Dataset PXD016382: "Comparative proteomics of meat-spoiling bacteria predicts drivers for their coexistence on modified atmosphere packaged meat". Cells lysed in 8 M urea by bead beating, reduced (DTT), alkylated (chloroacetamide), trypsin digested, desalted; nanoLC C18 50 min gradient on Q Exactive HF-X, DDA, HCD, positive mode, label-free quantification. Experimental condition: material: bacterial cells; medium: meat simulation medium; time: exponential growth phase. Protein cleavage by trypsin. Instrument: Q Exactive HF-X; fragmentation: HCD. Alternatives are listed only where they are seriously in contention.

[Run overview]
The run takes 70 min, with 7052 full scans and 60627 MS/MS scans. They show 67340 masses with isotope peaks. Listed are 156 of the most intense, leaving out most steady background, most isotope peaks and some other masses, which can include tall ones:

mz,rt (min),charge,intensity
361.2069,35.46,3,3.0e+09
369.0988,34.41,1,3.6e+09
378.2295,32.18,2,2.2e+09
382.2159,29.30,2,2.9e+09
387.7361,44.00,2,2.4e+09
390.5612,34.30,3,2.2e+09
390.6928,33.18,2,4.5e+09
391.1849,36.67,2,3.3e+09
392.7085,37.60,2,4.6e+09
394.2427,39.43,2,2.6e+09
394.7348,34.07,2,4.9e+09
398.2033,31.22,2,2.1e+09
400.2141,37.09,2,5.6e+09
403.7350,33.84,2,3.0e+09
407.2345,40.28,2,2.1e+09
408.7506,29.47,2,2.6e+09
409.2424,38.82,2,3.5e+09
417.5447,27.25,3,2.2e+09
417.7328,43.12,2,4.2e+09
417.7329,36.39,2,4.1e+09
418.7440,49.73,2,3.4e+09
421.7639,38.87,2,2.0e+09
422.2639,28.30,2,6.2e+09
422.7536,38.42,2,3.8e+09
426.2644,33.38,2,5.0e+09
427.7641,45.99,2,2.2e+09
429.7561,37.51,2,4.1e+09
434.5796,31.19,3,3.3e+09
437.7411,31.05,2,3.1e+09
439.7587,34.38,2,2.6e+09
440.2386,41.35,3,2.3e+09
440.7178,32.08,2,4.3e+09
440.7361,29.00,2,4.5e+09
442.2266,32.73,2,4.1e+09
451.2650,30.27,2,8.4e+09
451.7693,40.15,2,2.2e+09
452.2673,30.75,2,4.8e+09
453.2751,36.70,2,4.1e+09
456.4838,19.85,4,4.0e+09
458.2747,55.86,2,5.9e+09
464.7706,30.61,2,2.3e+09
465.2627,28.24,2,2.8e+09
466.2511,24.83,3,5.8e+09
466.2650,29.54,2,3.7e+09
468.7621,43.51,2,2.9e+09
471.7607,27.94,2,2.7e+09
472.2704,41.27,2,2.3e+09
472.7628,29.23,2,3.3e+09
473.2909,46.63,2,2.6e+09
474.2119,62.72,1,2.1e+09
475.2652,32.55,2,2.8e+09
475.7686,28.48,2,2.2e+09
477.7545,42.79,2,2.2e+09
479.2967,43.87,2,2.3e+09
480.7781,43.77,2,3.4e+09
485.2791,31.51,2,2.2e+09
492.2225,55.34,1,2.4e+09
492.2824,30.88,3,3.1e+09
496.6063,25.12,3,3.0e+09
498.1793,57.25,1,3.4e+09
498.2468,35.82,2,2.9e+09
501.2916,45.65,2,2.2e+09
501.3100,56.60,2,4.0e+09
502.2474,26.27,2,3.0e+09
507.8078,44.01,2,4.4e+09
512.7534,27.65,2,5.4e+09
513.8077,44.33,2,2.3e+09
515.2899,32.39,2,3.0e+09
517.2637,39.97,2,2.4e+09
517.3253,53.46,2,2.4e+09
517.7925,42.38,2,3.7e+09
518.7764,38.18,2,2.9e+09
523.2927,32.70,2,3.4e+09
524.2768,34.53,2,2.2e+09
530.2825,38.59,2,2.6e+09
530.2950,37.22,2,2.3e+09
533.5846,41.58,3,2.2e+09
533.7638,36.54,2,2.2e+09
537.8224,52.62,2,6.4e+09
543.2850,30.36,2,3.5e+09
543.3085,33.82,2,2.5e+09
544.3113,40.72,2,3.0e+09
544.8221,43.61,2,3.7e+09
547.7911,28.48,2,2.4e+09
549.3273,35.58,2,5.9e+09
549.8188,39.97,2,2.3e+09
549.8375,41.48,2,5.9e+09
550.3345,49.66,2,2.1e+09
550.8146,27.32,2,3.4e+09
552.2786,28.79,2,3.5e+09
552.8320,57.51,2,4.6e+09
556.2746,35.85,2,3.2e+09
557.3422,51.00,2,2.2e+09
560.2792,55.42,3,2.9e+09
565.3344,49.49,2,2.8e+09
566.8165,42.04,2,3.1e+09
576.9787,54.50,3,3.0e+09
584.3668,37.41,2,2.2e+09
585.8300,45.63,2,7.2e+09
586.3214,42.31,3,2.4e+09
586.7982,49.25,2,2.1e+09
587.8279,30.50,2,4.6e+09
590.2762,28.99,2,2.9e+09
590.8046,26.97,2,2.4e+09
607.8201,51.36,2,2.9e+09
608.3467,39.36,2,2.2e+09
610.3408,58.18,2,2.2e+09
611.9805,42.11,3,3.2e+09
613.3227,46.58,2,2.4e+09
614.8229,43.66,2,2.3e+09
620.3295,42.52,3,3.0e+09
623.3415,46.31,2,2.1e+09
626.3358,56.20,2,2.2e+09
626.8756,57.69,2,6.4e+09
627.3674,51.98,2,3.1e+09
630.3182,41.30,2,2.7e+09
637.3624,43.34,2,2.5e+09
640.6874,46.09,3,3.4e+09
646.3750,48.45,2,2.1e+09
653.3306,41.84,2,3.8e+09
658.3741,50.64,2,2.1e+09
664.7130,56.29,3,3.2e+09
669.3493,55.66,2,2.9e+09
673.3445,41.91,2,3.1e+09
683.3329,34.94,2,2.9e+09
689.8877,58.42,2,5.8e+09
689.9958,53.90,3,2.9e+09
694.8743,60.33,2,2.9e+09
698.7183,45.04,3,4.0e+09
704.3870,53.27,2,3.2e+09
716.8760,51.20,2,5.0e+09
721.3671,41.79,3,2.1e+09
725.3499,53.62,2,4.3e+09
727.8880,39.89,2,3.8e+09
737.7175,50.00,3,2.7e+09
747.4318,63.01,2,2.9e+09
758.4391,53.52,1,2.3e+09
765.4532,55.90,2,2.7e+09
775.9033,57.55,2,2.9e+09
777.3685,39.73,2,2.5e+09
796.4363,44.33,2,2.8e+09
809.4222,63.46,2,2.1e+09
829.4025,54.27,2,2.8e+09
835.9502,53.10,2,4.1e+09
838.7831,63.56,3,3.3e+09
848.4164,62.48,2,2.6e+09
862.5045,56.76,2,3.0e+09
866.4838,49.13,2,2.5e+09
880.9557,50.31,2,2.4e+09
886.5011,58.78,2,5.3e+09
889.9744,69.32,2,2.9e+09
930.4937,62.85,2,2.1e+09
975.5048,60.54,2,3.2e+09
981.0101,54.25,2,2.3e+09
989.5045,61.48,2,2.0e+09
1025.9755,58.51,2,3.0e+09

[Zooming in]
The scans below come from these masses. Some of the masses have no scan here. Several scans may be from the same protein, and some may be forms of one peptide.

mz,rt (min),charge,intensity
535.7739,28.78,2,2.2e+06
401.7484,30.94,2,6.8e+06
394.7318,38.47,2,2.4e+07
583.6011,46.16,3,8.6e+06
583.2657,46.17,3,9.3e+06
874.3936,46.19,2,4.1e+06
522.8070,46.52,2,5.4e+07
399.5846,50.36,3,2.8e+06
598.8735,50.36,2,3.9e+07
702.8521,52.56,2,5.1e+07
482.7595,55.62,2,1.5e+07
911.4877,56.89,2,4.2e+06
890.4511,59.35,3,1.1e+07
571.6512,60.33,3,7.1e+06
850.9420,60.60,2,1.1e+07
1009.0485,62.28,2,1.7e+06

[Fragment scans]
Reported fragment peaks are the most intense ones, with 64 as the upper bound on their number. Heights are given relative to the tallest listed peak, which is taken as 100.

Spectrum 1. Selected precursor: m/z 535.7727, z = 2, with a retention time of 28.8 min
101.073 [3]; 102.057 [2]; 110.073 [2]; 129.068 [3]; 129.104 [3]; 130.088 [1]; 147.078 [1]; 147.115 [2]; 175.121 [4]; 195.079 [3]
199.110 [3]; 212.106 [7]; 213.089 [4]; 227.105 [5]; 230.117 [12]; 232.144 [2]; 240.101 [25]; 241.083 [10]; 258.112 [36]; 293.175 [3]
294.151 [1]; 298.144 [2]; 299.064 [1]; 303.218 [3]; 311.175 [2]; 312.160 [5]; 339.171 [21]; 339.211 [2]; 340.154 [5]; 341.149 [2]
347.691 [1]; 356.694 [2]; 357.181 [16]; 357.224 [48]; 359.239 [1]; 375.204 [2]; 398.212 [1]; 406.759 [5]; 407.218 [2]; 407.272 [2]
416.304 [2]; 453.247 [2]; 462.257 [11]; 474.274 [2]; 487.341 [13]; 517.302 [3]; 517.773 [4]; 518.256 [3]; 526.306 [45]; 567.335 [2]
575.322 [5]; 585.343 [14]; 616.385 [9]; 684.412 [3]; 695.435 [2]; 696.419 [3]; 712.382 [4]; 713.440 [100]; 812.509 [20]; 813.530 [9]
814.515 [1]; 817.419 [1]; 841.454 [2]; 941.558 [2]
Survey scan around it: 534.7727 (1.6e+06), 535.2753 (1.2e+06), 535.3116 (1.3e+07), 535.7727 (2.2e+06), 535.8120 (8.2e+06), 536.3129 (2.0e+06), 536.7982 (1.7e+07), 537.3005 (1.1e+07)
Best match: EQTHTVAER, probability 99%
From: Elongation factor 4 (lepA, A0ABS7V554)
Fragment assignments: 101.073 imm(Q); 102.057 a1; 110.073 imm(H); 175.121 y1; 230.117 a2; 240.101 b2-H2O; 241.083 b2-NH3; 258.112 b2; 341.149 b3-H2O; 347.691 y6-H2O²⁺; 356.694 y6²⁺; 375.204 y3; 398.212 y7-H2O²⁺; 407.218 y7²⁺; 474.274 y4; 575.322 y5; 712.382 y6

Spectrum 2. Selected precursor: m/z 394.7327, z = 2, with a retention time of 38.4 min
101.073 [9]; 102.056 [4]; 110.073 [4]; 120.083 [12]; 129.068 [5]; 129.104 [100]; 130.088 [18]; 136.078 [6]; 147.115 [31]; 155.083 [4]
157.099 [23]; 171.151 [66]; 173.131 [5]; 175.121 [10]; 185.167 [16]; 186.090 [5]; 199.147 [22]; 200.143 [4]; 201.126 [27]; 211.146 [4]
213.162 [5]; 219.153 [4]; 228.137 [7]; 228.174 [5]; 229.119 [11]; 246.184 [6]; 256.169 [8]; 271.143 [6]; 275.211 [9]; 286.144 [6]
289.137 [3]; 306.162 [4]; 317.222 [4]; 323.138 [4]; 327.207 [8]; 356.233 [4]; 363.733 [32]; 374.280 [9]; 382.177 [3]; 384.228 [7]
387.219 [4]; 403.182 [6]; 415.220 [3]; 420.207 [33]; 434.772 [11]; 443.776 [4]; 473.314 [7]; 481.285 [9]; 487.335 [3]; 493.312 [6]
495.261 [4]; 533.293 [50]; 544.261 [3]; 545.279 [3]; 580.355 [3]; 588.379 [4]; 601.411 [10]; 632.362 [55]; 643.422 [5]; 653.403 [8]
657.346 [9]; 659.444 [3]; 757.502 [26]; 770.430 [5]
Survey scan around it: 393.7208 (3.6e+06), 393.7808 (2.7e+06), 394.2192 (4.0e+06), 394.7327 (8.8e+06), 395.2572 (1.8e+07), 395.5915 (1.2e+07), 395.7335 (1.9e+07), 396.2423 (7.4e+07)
Best match: GVVINMR, probability 99%
From: Elongation factor 4 (lepA, A0ABS7V554)
Fragment assignments: 129.104 a2; 157.099 b2; 175.121 y1; 228.174 a3; 256.169 b3; 289.137 y2-NH3; 306.162 y2; 327.207 internal VIN; 403.182 y3-NH3; 420.207 y3; 533.293 y4; 632.362 y5

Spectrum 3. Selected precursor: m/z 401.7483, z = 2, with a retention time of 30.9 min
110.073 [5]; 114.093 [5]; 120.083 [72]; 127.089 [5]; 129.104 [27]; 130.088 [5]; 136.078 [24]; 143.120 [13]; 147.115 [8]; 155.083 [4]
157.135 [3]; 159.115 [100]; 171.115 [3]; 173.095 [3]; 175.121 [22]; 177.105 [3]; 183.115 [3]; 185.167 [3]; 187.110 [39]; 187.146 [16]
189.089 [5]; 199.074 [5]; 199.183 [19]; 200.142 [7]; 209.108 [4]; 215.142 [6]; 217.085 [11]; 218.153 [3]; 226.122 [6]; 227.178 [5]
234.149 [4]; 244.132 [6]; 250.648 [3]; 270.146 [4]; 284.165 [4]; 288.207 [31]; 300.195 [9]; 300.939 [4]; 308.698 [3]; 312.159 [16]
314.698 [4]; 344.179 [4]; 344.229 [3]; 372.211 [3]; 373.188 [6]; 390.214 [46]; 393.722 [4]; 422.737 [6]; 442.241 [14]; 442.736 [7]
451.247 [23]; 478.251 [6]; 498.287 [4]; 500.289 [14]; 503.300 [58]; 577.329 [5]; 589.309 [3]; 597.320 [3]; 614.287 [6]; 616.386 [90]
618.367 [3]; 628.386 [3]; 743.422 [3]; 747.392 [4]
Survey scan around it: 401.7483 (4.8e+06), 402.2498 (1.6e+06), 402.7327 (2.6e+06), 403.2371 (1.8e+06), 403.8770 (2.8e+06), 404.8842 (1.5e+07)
Best match: unidentified

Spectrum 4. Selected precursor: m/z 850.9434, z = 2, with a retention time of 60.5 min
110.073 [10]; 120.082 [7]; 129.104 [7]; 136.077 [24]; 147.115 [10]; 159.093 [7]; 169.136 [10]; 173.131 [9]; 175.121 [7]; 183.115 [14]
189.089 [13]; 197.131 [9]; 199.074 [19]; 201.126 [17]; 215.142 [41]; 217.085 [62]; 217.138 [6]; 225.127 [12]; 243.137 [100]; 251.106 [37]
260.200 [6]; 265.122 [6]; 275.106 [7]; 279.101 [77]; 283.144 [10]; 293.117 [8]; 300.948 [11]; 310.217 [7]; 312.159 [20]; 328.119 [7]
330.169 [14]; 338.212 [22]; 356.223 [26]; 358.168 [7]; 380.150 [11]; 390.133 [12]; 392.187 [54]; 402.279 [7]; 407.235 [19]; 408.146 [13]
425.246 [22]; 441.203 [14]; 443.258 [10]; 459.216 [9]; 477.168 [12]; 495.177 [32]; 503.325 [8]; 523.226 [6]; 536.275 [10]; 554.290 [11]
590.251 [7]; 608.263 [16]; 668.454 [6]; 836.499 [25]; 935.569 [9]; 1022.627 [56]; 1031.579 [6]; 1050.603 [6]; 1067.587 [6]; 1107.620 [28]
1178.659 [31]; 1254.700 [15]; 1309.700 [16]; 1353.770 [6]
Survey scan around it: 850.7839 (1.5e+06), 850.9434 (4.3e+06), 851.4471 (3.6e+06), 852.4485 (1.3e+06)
Best match: DYLMAGDVGYLTAAIK, probability 99%
From: Elongation factor 4 (lepA, A0ABS7V554)
Fragment assignments: 129.104 y1-H2O; 136.077 imm(Y); 147.115 y1; 251.106 a2; 260.200 y2; 279.101 b2; 392.187 b3; 402.279 y4; 503.325 y5; 523.226 b4; 836.499 y8; 935.569 y9; 1050.603 y10; 1107.620 y11; 1178.659 y12; 1309.700 y13

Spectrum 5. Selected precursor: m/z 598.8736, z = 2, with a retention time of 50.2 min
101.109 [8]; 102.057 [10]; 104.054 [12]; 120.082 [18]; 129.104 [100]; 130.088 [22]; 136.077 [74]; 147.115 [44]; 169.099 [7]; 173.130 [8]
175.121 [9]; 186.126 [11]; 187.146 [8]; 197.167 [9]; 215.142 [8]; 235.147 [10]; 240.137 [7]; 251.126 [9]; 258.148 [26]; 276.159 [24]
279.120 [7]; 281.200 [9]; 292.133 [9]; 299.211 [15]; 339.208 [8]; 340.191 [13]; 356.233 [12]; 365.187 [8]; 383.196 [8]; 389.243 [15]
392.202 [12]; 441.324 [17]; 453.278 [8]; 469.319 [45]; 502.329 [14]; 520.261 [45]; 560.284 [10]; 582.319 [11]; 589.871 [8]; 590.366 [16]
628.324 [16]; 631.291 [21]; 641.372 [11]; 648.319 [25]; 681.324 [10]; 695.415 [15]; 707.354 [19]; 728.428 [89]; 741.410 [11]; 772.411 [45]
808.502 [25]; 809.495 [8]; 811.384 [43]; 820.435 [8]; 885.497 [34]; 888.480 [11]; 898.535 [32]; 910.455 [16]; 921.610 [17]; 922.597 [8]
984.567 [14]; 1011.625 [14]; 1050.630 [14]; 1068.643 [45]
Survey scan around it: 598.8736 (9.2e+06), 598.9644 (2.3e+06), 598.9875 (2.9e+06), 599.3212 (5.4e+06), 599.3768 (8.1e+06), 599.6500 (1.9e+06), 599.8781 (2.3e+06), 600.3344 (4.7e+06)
Best match: KGIGIPELLEK, probability 99%
From: Elongation factor 4 (lepA, A0ABS7V554)
Fragment assignments: 101.109 a1; 102.057 imm(E); 129.104 y1-H2O; 130.088 y1-NH3; 147.115 y1; 169.099 b2-NH3; 186.126 b2; 258.148 y2-H2O; 276.159 y2; 281.200 b3-H2O; 299.211 b3; 339.208 b4-NH3; 340.191 internal IPE; 356.233 b4; 389.243 y3; 441.324 a5; 453.278 internal IPEL; 469.319 b5; 502.329 y4; 582.319 internal PELLE; 589.871 precursor-H2O²⁺; 590.366 precursor-NH3²⁺; 695.415 b7; 728.428 y6; 808.502 b8; 898.535 y8; 1011.625 y9; 1050.630 b10; 1068.643 y10

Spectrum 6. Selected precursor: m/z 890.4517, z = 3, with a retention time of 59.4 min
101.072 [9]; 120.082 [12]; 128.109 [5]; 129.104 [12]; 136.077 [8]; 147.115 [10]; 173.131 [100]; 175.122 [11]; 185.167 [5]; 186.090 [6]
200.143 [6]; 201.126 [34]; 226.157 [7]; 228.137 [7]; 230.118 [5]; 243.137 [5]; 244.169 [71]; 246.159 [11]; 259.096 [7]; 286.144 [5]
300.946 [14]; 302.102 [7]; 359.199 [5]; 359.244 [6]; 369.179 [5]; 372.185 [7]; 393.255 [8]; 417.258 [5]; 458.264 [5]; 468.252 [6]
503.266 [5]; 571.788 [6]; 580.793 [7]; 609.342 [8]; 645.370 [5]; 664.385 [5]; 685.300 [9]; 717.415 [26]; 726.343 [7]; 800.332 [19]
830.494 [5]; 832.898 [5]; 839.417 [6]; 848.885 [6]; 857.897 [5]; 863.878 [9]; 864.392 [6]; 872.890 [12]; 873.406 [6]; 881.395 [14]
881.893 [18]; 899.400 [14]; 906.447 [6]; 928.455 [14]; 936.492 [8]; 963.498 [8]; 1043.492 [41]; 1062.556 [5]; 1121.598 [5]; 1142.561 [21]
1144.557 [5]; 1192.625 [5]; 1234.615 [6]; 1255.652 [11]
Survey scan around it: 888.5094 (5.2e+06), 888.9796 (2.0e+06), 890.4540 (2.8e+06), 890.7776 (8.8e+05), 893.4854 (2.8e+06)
Best match: unidentified

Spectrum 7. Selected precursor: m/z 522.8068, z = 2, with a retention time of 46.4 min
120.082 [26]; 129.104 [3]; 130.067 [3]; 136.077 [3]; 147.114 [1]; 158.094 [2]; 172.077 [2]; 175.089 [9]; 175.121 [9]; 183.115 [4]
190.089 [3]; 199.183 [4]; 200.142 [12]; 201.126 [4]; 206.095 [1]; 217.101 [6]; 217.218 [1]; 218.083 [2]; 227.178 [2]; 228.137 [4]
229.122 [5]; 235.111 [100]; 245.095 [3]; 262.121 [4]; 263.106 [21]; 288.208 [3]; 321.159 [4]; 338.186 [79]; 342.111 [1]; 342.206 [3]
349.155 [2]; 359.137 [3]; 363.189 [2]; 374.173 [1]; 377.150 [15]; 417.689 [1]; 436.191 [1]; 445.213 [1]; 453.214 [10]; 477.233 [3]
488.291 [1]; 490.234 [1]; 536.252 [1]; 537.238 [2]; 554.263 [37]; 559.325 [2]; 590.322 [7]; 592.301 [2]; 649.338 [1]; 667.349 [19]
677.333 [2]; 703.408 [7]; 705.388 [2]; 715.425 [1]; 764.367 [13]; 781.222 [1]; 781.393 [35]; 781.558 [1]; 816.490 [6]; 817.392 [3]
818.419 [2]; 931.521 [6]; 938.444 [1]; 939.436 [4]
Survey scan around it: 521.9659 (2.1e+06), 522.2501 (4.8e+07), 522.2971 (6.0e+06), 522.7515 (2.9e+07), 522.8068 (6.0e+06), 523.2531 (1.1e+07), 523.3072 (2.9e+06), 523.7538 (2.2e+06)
Best match: IDILLNSEK, probability 90%
From: Elongation factor 4 (lepA, A0ABS7V554)
Fragment assignments: 129.104 y1-H2O; 147.114 y1; 201.126 a2; 229.122 b2; 342.206 b3; 363.189 y3; 477.233 y4; 590.322 y5; 703.408 y6; 816.490 y7; 931.521 y8
Apparently also in the isolation window: DFNITDYR (2+), giving 175.121 y1; 263.106 b2; 338.186 y2; 377.150 b3; 453.214 y3; 490.234 b4; 554.263 y4; 667.349 y5; 781.393 y6

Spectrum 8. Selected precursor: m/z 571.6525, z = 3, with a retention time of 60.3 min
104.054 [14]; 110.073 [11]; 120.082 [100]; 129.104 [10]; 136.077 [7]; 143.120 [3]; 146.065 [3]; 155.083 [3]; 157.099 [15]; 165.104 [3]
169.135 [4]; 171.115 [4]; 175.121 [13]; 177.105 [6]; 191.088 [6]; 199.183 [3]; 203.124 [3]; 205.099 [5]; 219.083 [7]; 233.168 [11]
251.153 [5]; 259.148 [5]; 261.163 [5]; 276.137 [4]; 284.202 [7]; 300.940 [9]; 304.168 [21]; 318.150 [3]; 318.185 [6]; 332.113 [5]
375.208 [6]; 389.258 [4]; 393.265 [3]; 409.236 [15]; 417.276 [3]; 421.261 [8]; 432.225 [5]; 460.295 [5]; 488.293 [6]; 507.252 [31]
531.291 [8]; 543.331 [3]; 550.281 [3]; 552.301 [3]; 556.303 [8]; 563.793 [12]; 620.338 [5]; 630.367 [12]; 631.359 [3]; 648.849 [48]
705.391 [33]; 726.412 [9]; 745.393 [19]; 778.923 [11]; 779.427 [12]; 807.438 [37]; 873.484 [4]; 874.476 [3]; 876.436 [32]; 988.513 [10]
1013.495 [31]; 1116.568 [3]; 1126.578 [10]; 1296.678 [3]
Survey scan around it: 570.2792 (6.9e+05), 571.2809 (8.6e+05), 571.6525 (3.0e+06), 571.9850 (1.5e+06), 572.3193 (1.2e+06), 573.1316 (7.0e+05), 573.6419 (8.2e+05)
Best match: VGFLGLLHMDVVQER, probability 99%
From: Elongation factor 4 (lepA, A0ABS7V554)
Fragment assignments: 104.054 imm(M); 110.073 imm(H); 120.082 imm(F); 129.104 a2; 143.120 internal LG-CO; 157.099 b2; 171.115 internal LG; 175.121 y1; 177.105 internal GF-CO; 205.099 internal GF; 233.168 internal FL-CO; 251.153 internal LH; 261.163 internal FL; 284.202 internal LGL; 304.168 b3; 318.185 internal GFL; 375.208 internal GFLG; 421.261 internal GLLH; 432.225 y3; 507.252 y8²⁺; 531.291 y4; 563.793 y9²⁺; 620.338 y10²⁺; 630.367 y5; 648.849 y11²⁺; 705.391 b13²⁺; 745.393 y6; 778.923 y13²⁺; 779.427 y13²⁺ M+1; 807.438 y14²⁺; 876.436 y7; 1013.495 y8; 1126.578 y9; 1296.678 y11

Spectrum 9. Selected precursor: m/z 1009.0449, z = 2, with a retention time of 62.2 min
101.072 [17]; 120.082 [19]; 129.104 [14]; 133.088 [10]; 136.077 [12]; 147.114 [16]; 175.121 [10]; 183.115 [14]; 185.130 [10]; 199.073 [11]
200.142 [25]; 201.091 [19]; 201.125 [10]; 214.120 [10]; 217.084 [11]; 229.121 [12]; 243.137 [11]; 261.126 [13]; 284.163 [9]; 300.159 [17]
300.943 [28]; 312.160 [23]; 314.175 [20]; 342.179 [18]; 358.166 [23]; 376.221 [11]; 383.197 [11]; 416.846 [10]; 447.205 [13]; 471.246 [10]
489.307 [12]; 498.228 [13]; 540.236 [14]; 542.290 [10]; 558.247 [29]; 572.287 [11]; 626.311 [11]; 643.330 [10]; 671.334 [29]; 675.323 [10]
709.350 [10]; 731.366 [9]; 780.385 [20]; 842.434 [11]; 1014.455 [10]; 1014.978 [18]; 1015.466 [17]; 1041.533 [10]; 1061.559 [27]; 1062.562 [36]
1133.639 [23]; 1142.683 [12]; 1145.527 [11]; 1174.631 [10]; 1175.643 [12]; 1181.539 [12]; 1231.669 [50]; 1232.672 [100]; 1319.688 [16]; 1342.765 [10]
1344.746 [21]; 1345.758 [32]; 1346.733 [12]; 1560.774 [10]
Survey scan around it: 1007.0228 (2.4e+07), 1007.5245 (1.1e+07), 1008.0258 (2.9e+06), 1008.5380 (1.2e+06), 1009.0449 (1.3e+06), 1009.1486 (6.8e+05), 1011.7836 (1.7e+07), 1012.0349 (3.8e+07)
Best match: AEIEDLIGIDASEAVLASAK as its M+2 isotope, probability 99%
From: Elongation factor 4 (lepA, A0ABS7V554)
Fragment assignments: 129.104 y1-H2O; 147.114 y1; 200.142 y2-H2O; 201.091 b2; 201.125 y2-NH3; 300.159 internal IDA; 314.175 b3; 358.166 internal IED; 376.221 y4; 471.246 internal IEDL; 489.307 y5; 540.236 b5-H2O; 558.247 b5; 671.334 b6; 1061.559 y11; 1062.562 y11 M+1; 1174.631 y12; 1175.643 y12 M+1; 1231.669 y13; 1232.672 y13 M+1; 1344.746 y14; 1345.758 y14 M+1

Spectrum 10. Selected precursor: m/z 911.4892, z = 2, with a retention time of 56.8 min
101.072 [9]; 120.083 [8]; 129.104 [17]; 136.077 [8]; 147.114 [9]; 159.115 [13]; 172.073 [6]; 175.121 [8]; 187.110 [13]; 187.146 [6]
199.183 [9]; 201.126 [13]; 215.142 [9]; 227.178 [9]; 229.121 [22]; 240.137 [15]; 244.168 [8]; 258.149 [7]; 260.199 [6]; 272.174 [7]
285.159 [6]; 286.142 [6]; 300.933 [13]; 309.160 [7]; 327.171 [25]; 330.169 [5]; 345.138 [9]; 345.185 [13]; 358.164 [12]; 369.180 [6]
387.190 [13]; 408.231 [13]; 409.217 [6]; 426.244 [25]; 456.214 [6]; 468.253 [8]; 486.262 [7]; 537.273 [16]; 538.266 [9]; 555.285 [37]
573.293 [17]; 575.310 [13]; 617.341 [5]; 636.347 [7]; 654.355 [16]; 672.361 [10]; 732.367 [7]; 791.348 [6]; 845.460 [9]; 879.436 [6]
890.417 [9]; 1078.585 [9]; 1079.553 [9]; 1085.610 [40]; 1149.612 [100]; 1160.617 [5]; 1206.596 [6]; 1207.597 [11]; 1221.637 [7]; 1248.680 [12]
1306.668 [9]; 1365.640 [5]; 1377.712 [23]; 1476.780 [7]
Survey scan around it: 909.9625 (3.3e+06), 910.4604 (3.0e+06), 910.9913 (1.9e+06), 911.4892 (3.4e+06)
Best match: SVGTVEVPQEAFM(+15.99)AVLK as its M+1 isotope, probability 90%
From: Elongation factor 4 (lepA, A0ABS7V554)
Fragment assignments: 101.072 imm(Q); 120.083 imm(F); 129.104 y1-H2O; 147.114 y1; 159.115 a2; 187.110 b2; 201.126 internal TV; 229.121 internal VE; 240.137 internal VGT-H2O; 258.149 internal VGT; 260.199 y2; 327.171 b4-H2O; 330.169 internal TVE; 345.185 b4; 387.190 internal GTVE; 426.244 b5-H2O; 555.285 b6-H2O; 573.293 b6; 575.310 y10²⁺; 654.355 b7-H2O; 672.361 b7; 1079.553 b11-H2O; 1085.610 y10-CH4SO; 1149.612 y10; 1248.680 y11; 1377.712 y12; 1476.780 y13

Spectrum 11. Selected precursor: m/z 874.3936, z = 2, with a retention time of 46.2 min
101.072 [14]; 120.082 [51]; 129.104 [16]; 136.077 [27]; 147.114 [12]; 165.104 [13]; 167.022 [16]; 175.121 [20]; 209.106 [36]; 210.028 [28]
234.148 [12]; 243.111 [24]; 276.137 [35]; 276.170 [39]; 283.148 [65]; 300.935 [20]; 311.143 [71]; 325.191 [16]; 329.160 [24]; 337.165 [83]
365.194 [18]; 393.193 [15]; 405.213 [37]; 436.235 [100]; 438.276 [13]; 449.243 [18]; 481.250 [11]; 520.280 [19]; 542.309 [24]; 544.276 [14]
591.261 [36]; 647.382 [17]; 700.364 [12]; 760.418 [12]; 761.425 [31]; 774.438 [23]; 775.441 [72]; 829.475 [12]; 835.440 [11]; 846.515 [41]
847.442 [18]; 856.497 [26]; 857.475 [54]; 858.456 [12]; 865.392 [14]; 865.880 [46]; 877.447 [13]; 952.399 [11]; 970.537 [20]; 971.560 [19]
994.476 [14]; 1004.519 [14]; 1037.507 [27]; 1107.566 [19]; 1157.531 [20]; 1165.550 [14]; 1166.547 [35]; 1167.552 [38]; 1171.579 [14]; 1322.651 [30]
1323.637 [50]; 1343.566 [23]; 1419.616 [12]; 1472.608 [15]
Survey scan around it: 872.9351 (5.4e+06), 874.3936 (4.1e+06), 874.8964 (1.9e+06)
Best match: RGDFDTMEYLDETR, probability 90%
From: Elongation factor 4 (lepA, A0ABS7V554)
Fragment assignments: 120.082 imm(F); 136.077 imm(Y); 175.121 y1; 276.170 y2; 329.160 b3; 405.213 y3; 591.261 b5; 865.392 precursor-H2O²⁺; 865.880 precursor-NH3²⁺; 952.399 b8; 1157.531 y9; 1343.566 b11; 1419.616 y11; 1472.608 b12
Apparently also in the isolation window: FYIGVESDSQVASQSK (2+), giving 147.114 y1; 234.148 y2; 311.143 b2; 449.243 y4; 481.250 b4; 520.280 y5; 1165.550 y11

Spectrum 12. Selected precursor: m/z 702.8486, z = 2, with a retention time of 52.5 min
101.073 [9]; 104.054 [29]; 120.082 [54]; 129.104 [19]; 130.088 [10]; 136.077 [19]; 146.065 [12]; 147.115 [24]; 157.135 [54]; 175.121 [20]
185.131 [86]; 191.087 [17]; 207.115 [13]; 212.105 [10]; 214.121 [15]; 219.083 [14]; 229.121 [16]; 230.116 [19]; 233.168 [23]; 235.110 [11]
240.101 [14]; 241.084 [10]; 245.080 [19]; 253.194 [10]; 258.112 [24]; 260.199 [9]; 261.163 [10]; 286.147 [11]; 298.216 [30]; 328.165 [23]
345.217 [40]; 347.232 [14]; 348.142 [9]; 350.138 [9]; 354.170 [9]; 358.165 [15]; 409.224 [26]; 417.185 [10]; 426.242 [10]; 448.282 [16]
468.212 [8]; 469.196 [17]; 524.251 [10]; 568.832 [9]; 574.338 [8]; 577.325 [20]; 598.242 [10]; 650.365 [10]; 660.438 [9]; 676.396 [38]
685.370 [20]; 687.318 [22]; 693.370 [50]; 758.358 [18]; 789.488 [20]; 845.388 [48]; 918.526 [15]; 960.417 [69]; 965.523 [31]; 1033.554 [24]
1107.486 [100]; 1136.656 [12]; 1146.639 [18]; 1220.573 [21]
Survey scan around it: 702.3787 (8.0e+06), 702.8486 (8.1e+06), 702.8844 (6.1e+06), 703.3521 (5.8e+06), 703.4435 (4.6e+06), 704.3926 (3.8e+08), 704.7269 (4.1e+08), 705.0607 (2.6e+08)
Best match: ALIFDSAYDAYR, probability 90%
From: Elongation factor 4 (lepA, A0ABS7V554)
Fragment assignments: 120.082 imm(F); 136.077 imm(Y); 157.135 a2; 175.121 y1; 185.131 b2; 207.115 internal AY-CO; 233.168 internal IF-CO; 235.110 internal AY; 261.163 internal IF; 298.216 b3; 350.138 internal FDS; 409.224 y3; 524.251 y4; 687.318 y5; 758.358 y6; 845.388 y7; 960.417 y8; 1107.486 y9; 1220.573 y10
Apparently also in the isolation window: QELDEIVETSLK (2+), giving 147.115 y1; 258.112 b2; 260.199 y2; 347.232 y3; 448.282 y4; 577.325 y5; 676.396 y6; 918.526 y8; 1033.554 y9; 1146.639 y10

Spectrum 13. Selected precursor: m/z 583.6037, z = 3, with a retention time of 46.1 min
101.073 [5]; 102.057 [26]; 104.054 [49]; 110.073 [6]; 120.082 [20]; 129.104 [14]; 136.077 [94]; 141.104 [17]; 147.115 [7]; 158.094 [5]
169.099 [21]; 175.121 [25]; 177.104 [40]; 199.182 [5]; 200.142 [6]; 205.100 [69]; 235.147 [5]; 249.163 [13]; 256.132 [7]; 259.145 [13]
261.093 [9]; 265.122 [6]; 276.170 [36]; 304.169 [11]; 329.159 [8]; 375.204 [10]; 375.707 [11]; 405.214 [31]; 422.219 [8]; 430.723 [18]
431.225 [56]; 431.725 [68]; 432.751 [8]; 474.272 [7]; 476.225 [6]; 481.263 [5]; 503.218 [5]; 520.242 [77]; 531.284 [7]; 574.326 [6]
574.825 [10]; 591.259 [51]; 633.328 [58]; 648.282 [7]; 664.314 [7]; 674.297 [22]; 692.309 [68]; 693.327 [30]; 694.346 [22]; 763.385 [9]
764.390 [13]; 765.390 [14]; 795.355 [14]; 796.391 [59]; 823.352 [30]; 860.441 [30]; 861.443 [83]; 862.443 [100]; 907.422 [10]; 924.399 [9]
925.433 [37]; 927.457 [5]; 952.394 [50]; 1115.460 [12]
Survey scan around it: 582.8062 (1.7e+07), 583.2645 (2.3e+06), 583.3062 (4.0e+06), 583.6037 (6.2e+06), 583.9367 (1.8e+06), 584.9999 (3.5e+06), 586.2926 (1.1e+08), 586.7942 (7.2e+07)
Best match: RGDFDTMEYLDETR as its M+1 isotope, probability 99%
From: Elongation factor 4 (lepA, A0ABS7V554)
Fragment assignments: 102.057 imm(E); 104.054 imm(M); 120.082 imm(F); 136.077 imm(Y); 158.094 y1-NH3; 175.121 y1; 259.145 y2-NH3; 261.093 internal ME; 276.170 y2; 329.159 b3; 405.214 y3; 503.218 y4-NH3; 520.242 y4; 591.259 b5; 633.328 y5; 664.314 a6; 674.297 b6-H2O; 692.309 b6; 795.355 a7; 796.391 y6; 823.352 b7; 907.422 y7-H2O; 924.399 a8; 925.433 y7; 952.394 b8; 1115.460 b9

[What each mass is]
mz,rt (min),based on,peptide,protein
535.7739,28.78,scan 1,EQTHTVAER,lepA
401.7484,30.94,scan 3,unlabelled,-
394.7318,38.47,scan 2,GVVINMR,lepA
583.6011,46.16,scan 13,RGDFDTMEYLDETR as its M+1 isotope,lepA
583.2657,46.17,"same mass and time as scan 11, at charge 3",RGDFDTMEYLDETR,lepA
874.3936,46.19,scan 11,RGDFDTMEYLDETR,lepA
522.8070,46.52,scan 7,IDILLNSEK,lepA
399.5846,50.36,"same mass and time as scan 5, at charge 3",KGIGIPELLEK,lepA
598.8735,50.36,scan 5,KGIGIPELLEK,lepA
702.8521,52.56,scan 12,ALIFDSAYDAYR,lepA
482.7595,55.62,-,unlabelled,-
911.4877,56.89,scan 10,SVGTVEVPQEAFM(+15.99)AVLK as its M+1 isotope,lepA
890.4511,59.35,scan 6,unlabelled,-
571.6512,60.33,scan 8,VGFLGLLHMDVVQER,lepA
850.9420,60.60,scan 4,DYLMAGDVGYLTAAIK,lepA
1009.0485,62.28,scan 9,AEIEDLIGIDASEAVLASAK as its M+2 isotope,lepA

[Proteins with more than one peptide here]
- Scans 1, 2, 4, 5, 7, 8, 9, 10, 11, 12 and 13: 10 peptides of Elongation factor 4 (lepA, A0ABS7V554). These scans cover residues 35-43, 154-184, 202-220, 257-272, 349-363, 435-448, 493-501 and 587-603 of its 614 residues.